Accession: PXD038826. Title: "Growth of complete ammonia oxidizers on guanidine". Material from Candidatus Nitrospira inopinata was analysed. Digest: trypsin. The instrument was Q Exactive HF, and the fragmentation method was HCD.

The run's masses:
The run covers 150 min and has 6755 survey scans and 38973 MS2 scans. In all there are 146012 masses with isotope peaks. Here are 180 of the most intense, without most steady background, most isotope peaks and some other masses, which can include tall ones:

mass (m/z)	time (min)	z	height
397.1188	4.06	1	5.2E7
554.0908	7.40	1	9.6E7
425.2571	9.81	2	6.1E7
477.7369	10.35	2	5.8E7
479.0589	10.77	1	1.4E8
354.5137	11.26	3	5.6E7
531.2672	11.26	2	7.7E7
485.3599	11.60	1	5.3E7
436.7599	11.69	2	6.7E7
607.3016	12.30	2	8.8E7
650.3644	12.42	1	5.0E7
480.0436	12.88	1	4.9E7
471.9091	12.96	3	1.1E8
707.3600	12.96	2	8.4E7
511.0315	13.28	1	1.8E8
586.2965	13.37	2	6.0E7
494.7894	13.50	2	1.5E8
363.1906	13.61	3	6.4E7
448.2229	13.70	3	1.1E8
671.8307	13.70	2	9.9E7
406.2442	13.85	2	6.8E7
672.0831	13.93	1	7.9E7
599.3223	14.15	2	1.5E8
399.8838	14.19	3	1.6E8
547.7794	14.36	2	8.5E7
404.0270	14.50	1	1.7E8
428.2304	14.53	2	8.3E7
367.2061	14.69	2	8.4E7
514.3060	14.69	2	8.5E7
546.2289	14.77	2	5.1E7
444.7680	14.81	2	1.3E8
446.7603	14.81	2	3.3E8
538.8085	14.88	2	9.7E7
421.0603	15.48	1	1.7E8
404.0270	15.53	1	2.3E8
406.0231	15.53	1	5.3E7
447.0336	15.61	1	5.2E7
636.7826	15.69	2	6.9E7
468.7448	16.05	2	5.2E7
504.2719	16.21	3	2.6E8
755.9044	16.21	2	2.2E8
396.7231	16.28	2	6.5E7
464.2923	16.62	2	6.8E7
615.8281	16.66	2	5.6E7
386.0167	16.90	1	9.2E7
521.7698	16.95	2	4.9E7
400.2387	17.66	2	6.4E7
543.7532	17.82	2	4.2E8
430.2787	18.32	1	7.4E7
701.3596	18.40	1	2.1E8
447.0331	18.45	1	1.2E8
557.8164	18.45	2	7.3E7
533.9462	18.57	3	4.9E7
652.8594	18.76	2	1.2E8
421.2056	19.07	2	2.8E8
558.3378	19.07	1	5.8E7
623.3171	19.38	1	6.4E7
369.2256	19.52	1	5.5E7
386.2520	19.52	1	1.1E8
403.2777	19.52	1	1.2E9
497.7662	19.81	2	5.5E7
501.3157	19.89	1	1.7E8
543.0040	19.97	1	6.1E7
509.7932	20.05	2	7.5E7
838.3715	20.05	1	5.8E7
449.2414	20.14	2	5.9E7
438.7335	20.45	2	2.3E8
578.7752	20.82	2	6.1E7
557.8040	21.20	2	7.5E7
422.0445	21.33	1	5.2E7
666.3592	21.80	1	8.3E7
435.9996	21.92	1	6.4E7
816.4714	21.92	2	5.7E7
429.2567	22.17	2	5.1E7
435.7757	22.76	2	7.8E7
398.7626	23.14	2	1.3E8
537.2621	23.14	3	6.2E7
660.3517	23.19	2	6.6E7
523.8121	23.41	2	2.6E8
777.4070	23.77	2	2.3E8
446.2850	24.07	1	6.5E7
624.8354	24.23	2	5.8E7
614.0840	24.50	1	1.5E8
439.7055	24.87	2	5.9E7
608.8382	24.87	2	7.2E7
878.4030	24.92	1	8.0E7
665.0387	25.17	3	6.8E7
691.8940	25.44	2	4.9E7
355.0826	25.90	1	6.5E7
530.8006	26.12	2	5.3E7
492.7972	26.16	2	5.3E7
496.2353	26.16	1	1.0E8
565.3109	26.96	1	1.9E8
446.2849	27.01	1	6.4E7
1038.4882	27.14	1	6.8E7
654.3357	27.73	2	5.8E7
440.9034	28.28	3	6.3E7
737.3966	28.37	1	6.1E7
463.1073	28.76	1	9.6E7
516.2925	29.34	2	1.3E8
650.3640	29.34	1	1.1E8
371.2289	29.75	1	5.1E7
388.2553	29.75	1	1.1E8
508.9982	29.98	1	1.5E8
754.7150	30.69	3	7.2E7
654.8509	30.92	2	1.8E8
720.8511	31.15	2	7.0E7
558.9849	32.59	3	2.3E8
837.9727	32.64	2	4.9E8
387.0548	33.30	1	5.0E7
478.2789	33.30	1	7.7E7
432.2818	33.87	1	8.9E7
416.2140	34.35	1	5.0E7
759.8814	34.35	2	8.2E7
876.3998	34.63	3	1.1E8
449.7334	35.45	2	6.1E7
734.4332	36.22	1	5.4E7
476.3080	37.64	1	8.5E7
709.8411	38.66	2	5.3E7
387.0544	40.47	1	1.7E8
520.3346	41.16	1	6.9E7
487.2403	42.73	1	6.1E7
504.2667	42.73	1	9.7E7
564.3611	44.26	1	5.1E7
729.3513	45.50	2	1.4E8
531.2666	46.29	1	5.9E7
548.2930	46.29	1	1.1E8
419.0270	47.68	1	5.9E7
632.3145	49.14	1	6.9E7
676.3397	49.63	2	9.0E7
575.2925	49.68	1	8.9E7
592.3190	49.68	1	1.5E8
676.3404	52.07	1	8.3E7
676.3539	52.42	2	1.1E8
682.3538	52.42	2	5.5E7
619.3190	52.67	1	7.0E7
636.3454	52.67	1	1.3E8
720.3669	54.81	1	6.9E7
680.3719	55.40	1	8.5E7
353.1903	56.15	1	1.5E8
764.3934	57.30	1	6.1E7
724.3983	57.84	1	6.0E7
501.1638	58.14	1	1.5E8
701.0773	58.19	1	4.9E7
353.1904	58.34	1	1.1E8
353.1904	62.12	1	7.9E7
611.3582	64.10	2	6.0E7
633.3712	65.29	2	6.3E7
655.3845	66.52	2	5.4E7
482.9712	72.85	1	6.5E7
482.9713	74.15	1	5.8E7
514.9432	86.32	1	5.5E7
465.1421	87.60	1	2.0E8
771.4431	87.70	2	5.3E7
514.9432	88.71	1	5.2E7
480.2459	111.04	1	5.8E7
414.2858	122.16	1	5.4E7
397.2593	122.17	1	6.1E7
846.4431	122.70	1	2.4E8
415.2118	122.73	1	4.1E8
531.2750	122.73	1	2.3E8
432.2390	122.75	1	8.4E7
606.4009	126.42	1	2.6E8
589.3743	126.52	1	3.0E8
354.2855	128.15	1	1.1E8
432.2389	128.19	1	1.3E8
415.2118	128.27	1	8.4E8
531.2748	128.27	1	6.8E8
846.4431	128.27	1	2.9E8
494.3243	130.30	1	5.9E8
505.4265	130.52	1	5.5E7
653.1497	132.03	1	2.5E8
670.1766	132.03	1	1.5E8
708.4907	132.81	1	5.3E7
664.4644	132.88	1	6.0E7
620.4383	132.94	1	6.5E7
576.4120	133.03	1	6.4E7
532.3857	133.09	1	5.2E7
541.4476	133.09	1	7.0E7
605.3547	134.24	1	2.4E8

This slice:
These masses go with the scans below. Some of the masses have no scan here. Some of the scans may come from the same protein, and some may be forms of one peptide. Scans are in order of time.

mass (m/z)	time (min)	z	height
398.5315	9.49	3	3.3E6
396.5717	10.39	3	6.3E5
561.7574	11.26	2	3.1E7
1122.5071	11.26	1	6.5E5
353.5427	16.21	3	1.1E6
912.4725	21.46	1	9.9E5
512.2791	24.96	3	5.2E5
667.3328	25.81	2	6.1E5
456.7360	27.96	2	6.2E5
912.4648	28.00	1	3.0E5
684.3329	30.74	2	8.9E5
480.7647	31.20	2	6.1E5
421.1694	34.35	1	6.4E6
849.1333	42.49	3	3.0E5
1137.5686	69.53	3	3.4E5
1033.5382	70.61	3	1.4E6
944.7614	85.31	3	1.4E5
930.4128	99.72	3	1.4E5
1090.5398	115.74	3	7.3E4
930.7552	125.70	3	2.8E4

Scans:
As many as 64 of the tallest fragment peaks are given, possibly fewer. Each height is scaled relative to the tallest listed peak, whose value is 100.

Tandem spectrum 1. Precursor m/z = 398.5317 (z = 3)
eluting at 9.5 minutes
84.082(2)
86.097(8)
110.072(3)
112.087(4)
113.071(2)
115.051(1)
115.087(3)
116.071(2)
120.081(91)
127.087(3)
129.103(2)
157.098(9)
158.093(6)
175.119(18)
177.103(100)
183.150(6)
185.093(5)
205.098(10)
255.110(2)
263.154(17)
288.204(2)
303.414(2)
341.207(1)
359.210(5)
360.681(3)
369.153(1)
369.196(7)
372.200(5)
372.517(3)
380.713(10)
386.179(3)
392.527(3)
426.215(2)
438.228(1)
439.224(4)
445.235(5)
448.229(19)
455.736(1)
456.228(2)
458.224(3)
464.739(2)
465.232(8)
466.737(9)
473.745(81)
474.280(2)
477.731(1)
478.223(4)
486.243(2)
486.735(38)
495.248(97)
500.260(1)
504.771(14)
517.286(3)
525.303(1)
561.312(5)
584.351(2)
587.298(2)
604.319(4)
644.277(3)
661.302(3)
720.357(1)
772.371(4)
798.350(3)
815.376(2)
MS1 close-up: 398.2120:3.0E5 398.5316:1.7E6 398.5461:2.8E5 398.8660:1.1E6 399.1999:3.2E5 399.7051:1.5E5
Candidates, best first:
1. GFGGDRSGGGK[+43.0058]R [moderate, 80%]
Source protein: Putative RNA-binding protein RbpB (rbpB, A0A0S4KUV4, Candidatus Nitrospira), if the peptide is right
Explained peaks:
m/z 177.103: a2
m/z 495.248: y10(2+)
m/z 120.081: imm. F
m/z 486.735: y10-NH3(2+)
m/z 175.119: y1
m/z 380.713: y7(2+)
m/z 205.098: b2
m/z 466.737: y9(2+)
m/z 158.093: y1-NH3
m/z 372.200: y7-NH3(2+)
m/z 604.319: y6
m/z 112.087: imm. R-NH3
m/z 386.179: internal GGDR
m/z 517.286: y5
m/z 392.527: prec-H2O(3+)
m/z 458.224: y9-NH3(2+)
m/z 486.243: y10-H2O(2+)
m/z 438.228: y8(2+)
m/z 500.260: y5-NH3
m/z 115.051: internal GG

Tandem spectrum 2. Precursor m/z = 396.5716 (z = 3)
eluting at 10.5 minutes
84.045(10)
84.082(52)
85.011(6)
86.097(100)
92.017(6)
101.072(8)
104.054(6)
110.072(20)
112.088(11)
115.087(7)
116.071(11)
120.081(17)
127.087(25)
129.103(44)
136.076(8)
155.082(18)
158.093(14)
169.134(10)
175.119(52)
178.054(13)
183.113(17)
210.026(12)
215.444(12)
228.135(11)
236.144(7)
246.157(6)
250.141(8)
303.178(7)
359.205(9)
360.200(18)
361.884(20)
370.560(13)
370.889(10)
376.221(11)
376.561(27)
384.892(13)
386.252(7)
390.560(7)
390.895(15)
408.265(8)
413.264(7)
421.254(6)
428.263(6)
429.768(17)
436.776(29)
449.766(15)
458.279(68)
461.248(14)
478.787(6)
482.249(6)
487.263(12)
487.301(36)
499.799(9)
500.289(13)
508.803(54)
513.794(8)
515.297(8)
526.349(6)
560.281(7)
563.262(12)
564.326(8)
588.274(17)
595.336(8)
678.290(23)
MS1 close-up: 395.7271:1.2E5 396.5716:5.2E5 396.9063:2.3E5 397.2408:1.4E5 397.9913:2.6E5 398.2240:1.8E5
Candidates, best first:
1. RGREIITAGGR with an M+2 precursor [moderate, 70%]
Source protein: Phosphoribosylamine--glycine ligase (purD, A0A0S4KT55, Candidatus Nitrospira), if the peptide is right
Explained peaks:
m/z 86.097: imm. L/I
m/z 175.119: y1
m/z 360.200: y4
m/z 461.248: y5
m/z 158.093: y1-NH3
m/z 112.088: imm. R-NH3
m/z 84.045: imm. E-H2O
m/z 250.141: b4(2+)
m/z 515.297: y10(2+)
m/z 595.336: b5-NH3
m/z 482.249: b4-NH3

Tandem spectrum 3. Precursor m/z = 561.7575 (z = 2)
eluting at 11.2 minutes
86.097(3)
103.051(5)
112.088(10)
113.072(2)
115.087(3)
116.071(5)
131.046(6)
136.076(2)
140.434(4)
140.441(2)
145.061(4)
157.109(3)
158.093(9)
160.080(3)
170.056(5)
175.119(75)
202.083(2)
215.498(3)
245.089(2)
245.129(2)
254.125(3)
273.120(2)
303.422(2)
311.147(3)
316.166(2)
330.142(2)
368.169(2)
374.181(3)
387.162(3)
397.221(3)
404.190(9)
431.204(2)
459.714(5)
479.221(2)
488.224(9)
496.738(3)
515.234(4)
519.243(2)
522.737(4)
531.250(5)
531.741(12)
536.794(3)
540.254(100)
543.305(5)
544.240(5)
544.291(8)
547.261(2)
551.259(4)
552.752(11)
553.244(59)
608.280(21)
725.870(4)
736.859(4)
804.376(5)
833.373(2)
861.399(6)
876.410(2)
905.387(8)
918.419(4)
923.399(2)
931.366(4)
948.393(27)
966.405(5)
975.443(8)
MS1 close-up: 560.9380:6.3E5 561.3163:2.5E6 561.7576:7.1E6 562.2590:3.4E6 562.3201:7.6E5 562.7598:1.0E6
Candidates, best first:
1. [+43.0058]-SGGGGRGFGGDR [strong, 90%]
Source protein: Putative RNA-binding protein RbpB (rbpB, A0A0S4KUV4, Candidatus Nitrospira)
Explained peaks:
m/z 175.119: y1
m/z 553.244: prec-NH3(2+)
m/z 948.393: b11
m/z 608.280: y6
m/z 552.752: prec-H2O(2+)
m/z 112.088: imm. R-NH3
m/z 158.093: y1-NH3
m/z 488.224: y11-NH3(2+)
m/z 404.190: y4
m/z 975.443: y11-NH3
m/z 131.046: b1
m/z 861.399: y9-NH3
m/z 459.714: y10-NH3(2+)
m/z 170.056: b2-H2O
m/z 103.051: a1
m/z 804.376: y8-NH3
m/z 918.419: y10-NH3
m/z 515.234: b6
m/z 551.259: y5
m/z 931.366: b11-NH3
m/z 496.738: y11(2+)
m/z 387.162: y4-NH3
m/z 374.181: y7-NH3(2+)
m/z 157.109: y1-H2O
m/z 273.120: y2-NH3
m/z 245.089: b3
m/z 330.142: y3-NH3
m/z 833.373: b10
m/z 431.204: y9-NH3(2+)

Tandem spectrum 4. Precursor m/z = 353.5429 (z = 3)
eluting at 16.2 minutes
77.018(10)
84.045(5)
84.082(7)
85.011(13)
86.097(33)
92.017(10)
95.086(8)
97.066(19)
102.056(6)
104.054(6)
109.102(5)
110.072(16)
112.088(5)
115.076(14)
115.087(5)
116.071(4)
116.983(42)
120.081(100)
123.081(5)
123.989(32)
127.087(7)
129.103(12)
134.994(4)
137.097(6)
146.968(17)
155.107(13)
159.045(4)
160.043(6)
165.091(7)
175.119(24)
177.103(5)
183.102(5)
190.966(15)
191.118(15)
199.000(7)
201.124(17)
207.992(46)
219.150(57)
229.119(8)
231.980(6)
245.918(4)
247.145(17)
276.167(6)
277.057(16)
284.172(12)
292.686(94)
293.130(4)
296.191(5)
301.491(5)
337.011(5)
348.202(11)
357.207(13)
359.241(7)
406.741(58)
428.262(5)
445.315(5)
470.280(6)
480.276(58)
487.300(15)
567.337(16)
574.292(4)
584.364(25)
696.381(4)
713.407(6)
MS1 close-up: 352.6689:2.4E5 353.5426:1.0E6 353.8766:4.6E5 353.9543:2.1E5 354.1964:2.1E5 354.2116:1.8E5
Candidates, best first:
1. VFVEPGRVR [very strong, 99%]
Source protein: YhdP central domain-containing protein (NITINOP_2161, A0A0S4KV02, Candidatus Nitrospira)
Explained peaks:
m/z 120.081: imm. F
m/z 292.686: y5(2+)
m/z 480.276: y8(2+)
m/z 406.741: y7(2+)
m/z 219.150: a2
m/z 584.364: y5
m/z 175.119: y1
m/z 247.145: b2
m/z 201.124: internal VE-CO
m/z 567.337: y5-NH3
m/z 357.207: y6(2+)
m/z 284.172: y5-NH3(2+)
m/z 348.202: y6-H2O(2+)
m/z 229.119: internal VE
m/z 102.056: imm. E
m/z 713.407: y6
m/z 470.280: y4-NH3
m/z 112.088: imm. R-NH3
m/z 84.045: imm. E-H2O
m/z 696.381: y6-NH3

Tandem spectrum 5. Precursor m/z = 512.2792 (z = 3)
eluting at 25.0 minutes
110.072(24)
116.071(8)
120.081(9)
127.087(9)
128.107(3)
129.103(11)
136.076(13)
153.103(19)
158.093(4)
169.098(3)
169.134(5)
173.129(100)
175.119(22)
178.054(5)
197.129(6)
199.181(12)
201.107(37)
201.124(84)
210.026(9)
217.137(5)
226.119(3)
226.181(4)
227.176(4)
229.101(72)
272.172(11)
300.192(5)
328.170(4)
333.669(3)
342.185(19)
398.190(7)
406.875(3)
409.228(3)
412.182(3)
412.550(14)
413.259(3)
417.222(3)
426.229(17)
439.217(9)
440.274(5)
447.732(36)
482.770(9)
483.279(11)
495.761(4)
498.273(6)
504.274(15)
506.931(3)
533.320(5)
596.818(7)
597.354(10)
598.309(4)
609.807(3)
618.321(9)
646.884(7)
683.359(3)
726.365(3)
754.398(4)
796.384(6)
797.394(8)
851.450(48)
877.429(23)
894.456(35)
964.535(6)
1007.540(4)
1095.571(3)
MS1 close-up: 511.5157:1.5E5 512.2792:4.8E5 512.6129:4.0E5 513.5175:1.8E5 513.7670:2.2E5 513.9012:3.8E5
Candidates, best first: no reliable match

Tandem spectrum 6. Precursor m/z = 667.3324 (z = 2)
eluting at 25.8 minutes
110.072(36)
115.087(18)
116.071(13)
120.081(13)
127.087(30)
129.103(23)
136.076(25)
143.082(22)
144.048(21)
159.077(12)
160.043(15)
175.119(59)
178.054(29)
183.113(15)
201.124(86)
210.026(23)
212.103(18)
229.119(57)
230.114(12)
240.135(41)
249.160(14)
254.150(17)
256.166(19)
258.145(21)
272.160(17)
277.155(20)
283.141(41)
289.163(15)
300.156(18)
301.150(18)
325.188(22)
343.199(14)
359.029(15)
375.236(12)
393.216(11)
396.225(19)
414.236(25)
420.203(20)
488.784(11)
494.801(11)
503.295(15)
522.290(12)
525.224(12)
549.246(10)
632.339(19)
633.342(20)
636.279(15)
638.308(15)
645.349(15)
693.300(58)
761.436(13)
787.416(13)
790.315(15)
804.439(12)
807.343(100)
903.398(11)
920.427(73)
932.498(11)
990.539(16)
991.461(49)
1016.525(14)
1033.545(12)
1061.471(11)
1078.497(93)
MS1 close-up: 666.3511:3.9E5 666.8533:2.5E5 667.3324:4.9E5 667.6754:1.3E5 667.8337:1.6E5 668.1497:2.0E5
Candidates, best first:
1. AAISALNGSEMGGR [very strong, 99%]
Source protein: Putative RNA-binding protein RbpB (rbpB, A0A0S4KUV4, Candidatus Nitrospira)
Explained peaks:
m/z 807.343: y8
m/z 1078.497: y11
m/z 201.124: internal IS
m/z 920.427: y9
m/z 175.119: y1
m/z 693.300: y7
m/z 991.461: y10
m/z 414.236: b5
m/z 325.188: b4-H2O
m/z 143.082: b2
m/z 420.203: y4
m/z 396.225: b5-H2O
m/z 256.166: b3
m/z 115.087: a2
m/z 254.150: internal AIS-H2O
m/z 272.160: internal AIS
m/z 183.113: internal IS-H2O
m/z 636.279: y6
m/z 790.315: y8-NH3
m/z 289.163: y3
m/z 343.199: b4
m/z 159.077: internal SA
m/z 903.398: y9-NH3
m/z 1061.471: y11-NH3
m/z 549.246: y5

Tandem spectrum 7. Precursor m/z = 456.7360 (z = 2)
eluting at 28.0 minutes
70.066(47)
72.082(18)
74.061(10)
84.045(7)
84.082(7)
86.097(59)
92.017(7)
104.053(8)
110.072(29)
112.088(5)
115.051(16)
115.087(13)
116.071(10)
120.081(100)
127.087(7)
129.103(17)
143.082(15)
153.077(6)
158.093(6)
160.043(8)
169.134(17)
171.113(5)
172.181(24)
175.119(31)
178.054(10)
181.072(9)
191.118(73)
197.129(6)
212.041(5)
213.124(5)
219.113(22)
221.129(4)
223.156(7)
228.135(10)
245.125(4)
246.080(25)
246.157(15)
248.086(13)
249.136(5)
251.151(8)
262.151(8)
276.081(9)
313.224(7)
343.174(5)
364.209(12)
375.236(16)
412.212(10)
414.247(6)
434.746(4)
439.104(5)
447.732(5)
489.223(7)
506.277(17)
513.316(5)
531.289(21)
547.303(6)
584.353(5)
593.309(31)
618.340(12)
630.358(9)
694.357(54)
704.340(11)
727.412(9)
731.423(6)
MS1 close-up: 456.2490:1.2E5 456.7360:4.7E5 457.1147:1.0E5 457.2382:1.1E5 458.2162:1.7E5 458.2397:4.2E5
Candidates, best first:
1. AFTSMLSR [strong, 95%]
Source protein: 2,3-bisphosphoglycerate-dependent phosphoglycerate mutase (gpmA, A0A0S4KQF3, Candidatus Nitrospira)
Explained peaks:
m/z 120.081: imm. F
m/z 191.118: a2
m/z 86.097: imm. L/I
m/z 694.357: y6
m/z 175.119: y1
m/z 593.309: y5
m/z 219.113: b2
m/z 506.277: y4
m/z 375.236: y3
m/z 412.212: y7-H2O(2+)
m/z 74.061: imm. T
m/z 104.053: imm. M
m/z 262.151: y2
m/z 158.093: y1-NH3
m/z 447.732: prec-H2O(2+)
m/z 112.088: imm. R-NH3
m/z 245.125: y2-NH3

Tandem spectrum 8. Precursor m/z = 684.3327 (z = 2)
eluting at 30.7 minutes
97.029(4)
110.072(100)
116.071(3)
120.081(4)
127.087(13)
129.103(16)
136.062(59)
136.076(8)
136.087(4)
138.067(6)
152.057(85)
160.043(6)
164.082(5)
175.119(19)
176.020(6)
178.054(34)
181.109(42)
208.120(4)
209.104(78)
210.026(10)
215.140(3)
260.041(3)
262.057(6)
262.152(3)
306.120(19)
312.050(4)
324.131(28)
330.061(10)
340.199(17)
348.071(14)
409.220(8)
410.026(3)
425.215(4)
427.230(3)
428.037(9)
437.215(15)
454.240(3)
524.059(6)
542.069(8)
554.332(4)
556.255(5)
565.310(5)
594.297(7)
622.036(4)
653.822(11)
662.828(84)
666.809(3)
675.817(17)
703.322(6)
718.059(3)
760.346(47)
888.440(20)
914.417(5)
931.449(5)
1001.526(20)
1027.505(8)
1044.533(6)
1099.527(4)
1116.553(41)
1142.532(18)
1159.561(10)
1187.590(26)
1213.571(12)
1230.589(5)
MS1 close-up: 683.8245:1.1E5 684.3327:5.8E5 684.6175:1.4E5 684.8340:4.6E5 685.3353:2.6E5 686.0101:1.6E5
Candidates, best first: not identified

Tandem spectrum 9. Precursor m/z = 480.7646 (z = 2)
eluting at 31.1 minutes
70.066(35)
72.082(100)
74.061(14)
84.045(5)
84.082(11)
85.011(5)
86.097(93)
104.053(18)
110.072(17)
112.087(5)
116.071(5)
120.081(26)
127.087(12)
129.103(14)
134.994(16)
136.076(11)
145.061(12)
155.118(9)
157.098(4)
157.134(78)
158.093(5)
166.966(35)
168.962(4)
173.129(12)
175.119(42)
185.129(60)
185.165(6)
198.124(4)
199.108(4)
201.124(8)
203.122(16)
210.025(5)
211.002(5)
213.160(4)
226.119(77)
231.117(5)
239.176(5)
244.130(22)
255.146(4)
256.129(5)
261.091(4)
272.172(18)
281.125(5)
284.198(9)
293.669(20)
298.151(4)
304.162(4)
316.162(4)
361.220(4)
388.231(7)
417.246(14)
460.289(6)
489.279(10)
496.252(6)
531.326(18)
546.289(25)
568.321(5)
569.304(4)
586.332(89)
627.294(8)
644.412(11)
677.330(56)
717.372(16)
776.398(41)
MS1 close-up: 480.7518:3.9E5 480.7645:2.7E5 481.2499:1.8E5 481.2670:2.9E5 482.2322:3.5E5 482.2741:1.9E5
Candidates, best first:
1. ALVMELER [very strong, 99%]
Source protein: 2,3-bisphosphoglycerate-dependent phosphoglycerate mutase (gpmA, A0A0S4KQF3, Candidatus Nitrospira)
Explained peaks:
m/z 72.082: imm. V
m/z 86.097: imm. L/I
m/z 157.134: a2
m/z 185.129: b2
m/z 677.330: y5
m/z 175.119: y1
m/z 776.398: y6
m/z 546.289: y4
m/z 104.053: imm. M
m/z 203.122: internal VM-CO
m/z 417.246: y3
m/z 284.198: b3
m/z 185.165: internal LV-CO
m/z 158.093: y1-NH3
m/z 112.087: imm. R-NH3
m/z 84.045: imm. E-H2O
m/z 231.117: internal VM
m/z 261.091: internal ME
m/z 304.162: y2
m/z 213.160: internal LV

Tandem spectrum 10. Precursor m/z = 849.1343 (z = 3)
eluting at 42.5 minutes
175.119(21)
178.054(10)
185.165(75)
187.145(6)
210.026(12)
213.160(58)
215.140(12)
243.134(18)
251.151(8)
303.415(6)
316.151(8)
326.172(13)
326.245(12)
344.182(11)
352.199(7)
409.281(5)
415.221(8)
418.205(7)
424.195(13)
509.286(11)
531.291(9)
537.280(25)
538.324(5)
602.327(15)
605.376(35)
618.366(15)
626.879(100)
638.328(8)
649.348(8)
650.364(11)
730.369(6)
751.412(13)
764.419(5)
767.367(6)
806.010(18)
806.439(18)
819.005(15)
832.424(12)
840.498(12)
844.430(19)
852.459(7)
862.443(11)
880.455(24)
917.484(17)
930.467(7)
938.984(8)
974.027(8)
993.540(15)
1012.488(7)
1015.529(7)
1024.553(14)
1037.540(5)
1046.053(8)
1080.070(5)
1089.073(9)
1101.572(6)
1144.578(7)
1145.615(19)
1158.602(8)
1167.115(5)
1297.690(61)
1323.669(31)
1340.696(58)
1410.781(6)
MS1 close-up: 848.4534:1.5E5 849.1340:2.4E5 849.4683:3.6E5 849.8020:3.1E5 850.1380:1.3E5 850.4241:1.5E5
Candidates, best first: unidentified

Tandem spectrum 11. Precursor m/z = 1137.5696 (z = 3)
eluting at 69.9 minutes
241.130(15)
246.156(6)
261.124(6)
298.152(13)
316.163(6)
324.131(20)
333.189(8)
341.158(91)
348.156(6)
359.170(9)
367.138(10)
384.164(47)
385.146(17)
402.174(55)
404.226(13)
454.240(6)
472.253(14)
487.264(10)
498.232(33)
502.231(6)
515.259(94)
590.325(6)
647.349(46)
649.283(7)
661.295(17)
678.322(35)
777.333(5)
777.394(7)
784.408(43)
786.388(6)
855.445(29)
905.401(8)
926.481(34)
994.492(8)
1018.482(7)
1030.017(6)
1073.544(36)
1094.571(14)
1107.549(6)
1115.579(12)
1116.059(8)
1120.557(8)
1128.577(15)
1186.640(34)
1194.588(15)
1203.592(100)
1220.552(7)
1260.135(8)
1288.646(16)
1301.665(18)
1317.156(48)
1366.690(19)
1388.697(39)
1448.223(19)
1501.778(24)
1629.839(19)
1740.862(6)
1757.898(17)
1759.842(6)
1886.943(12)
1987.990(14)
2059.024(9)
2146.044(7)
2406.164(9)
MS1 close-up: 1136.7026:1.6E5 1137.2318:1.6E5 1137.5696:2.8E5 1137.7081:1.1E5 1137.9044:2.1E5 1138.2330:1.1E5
Candidates, best first: unidentified

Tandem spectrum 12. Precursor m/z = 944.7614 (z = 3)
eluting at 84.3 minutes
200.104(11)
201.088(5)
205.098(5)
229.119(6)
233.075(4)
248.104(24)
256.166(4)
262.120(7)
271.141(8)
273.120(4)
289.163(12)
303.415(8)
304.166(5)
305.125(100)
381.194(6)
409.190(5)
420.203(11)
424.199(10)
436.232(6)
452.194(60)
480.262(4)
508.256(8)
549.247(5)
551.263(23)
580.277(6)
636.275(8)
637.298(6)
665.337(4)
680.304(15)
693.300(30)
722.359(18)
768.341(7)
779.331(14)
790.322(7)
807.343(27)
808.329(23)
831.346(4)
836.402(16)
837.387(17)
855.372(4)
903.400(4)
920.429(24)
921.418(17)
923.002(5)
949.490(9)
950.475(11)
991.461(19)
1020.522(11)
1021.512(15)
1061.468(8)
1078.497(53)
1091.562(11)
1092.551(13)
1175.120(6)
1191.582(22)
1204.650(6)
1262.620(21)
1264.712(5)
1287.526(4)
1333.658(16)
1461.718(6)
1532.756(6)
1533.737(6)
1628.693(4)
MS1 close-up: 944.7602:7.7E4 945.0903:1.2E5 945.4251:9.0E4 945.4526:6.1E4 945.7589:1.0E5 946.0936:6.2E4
Candidates, best first: not identified

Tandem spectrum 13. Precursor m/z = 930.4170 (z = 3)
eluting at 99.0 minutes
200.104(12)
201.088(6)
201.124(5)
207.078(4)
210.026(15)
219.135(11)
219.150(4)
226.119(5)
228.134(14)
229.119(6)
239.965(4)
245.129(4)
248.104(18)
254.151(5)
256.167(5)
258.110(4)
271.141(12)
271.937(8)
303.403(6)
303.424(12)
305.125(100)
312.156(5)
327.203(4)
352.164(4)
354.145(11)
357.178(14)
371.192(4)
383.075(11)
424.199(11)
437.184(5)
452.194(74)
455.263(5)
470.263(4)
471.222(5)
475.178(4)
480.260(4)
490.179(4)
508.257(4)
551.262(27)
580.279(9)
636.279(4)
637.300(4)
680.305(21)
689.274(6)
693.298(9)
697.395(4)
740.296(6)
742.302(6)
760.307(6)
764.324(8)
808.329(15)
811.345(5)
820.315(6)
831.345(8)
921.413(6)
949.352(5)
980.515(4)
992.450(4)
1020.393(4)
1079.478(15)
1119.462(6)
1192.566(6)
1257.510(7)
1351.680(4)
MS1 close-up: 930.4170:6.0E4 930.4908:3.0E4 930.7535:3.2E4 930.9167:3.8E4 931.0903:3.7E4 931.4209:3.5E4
Candidates, best first:
1. GFGFVEMSSDAEAQAAISALNGSEMGGR [weak, 60%]
Source protein: Putative RNA-binding protein RbpB (rbpB, A0A0S4KUV4, Candidatus Nitrospira), if the peptide is right
Explained peaks:
m/z 693.298: y7
m/z 1257.510: b12
m/z 480.260: a5
m/z 508.257: b5
m/z 636.279: y6
m/z 637.300: b6

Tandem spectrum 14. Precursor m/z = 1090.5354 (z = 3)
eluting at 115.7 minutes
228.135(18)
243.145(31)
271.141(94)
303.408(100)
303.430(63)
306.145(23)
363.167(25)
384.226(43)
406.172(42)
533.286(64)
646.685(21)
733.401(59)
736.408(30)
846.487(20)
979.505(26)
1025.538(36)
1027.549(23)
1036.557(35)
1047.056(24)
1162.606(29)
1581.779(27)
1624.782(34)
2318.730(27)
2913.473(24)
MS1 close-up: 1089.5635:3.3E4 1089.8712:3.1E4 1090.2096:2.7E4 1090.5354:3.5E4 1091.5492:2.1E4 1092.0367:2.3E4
Candidates, best first: no peptide assigned

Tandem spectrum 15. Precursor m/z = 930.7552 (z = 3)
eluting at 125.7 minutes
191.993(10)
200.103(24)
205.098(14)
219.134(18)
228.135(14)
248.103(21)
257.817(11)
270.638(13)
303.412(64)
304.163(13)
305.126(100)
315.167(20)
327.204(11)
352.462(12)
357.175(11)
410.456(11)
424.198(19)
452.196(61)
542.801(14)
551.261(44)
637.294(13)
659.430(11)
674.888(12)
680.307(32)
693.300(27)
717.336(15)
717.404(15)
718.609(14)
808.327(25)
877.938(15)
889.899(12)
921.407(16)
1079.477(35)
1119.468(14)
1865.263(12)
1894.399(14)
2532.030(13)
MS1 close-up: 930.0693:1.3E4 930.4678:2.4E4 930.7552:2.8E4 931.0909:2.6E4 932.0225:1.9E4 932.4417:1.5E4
Candidates, best first:
1. GFGFVEMSSDAEAQAAISALN[+0.9840]GSEMGGR [weak, 40%]
Source protein: Putative RNA-binding protein RbpB (rbpB, A0A0S4KUV4, Candidatus Nitrospira), if the peptide is right
Explained peaks:
m/z 452.196: y9-H2O(2+)
m/z 1079.477: y11
m/z 693.300: y7
m/z 808.327: y8
m/z 921.407: y9
m/z 205.098: b2
m/z 304.163: internal GFV
m/z 637.294: b6
m/z 357.175: internal ALN[+0.9840]G

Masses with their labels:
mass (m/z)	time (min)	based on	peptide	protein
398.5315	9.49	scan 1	GFGGDRSGGGK[+43.0058]R (uncertain)	rbpB, if the peptide is right
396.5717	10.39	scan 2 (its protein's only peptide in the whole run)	RGREIITAGGR with an M+2 precursor (uncertain)	purD, if the peptide is right (rests on one peptide)
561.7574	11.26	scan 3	[+43.0058]-SGGGGRGFGGDR	rbpB
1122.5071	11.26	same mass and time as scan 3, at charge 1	[+43.0058]-SGGGGRGFGGDR	rbpB
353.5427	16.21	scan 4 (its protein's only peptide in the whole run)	VFVEPGRVR	YhdP central domain-containing protein (A0A0S4KV02) (rests on one peptide)
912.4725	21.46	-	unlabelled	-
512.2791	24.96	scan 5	unlabelled	-
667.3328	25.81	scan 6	AAISALNGSEMGGR	rbpB
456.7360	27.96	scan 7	AFTSMLSR	gpmA
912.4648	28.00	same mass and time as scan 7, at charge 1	AFTSMLSR	gpmA
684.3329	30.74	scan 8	unlabelled	-
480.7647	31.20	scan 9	ALVMELER	gpmA
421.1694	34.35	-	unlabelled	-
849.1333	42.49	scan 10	unlabelled	-
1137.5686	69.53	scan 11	unlabelled	-
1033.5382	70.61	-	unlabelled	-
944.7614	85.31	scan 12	unlabelled	-
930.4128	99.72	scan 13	GFGFVEMSSDAEAQAAISALNGSEMGGR (uncertain)	rbpB, if the peptide is right
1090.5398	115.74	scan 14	unlabelled	-
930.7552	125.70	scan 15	GFGFVEMSSDAEAQAAISALN[+0.9840]GSEMGGR (only a guess)	rbpB, if the peptide is right

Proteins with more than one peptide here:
- Scans 3 and 6: 2 peptides of Putative RNA-binding protein RbpB (rbpB, A0A0S4KUV4, Candidatus Nitrospira). These scans cover residues 59-72 and 86-97 of its 106 residues. Scans 1, 13 and 15 may belong here too.
- Scans 7 and 9: 2 peptides of 2,3-bisphosphoglycerate-dependent phosphoglycerate mutase (gpmA, A0A0S4KQF3, Candidatus Nitrospira). These scans cover residues 52-59 and 162-169 of its 202 residues.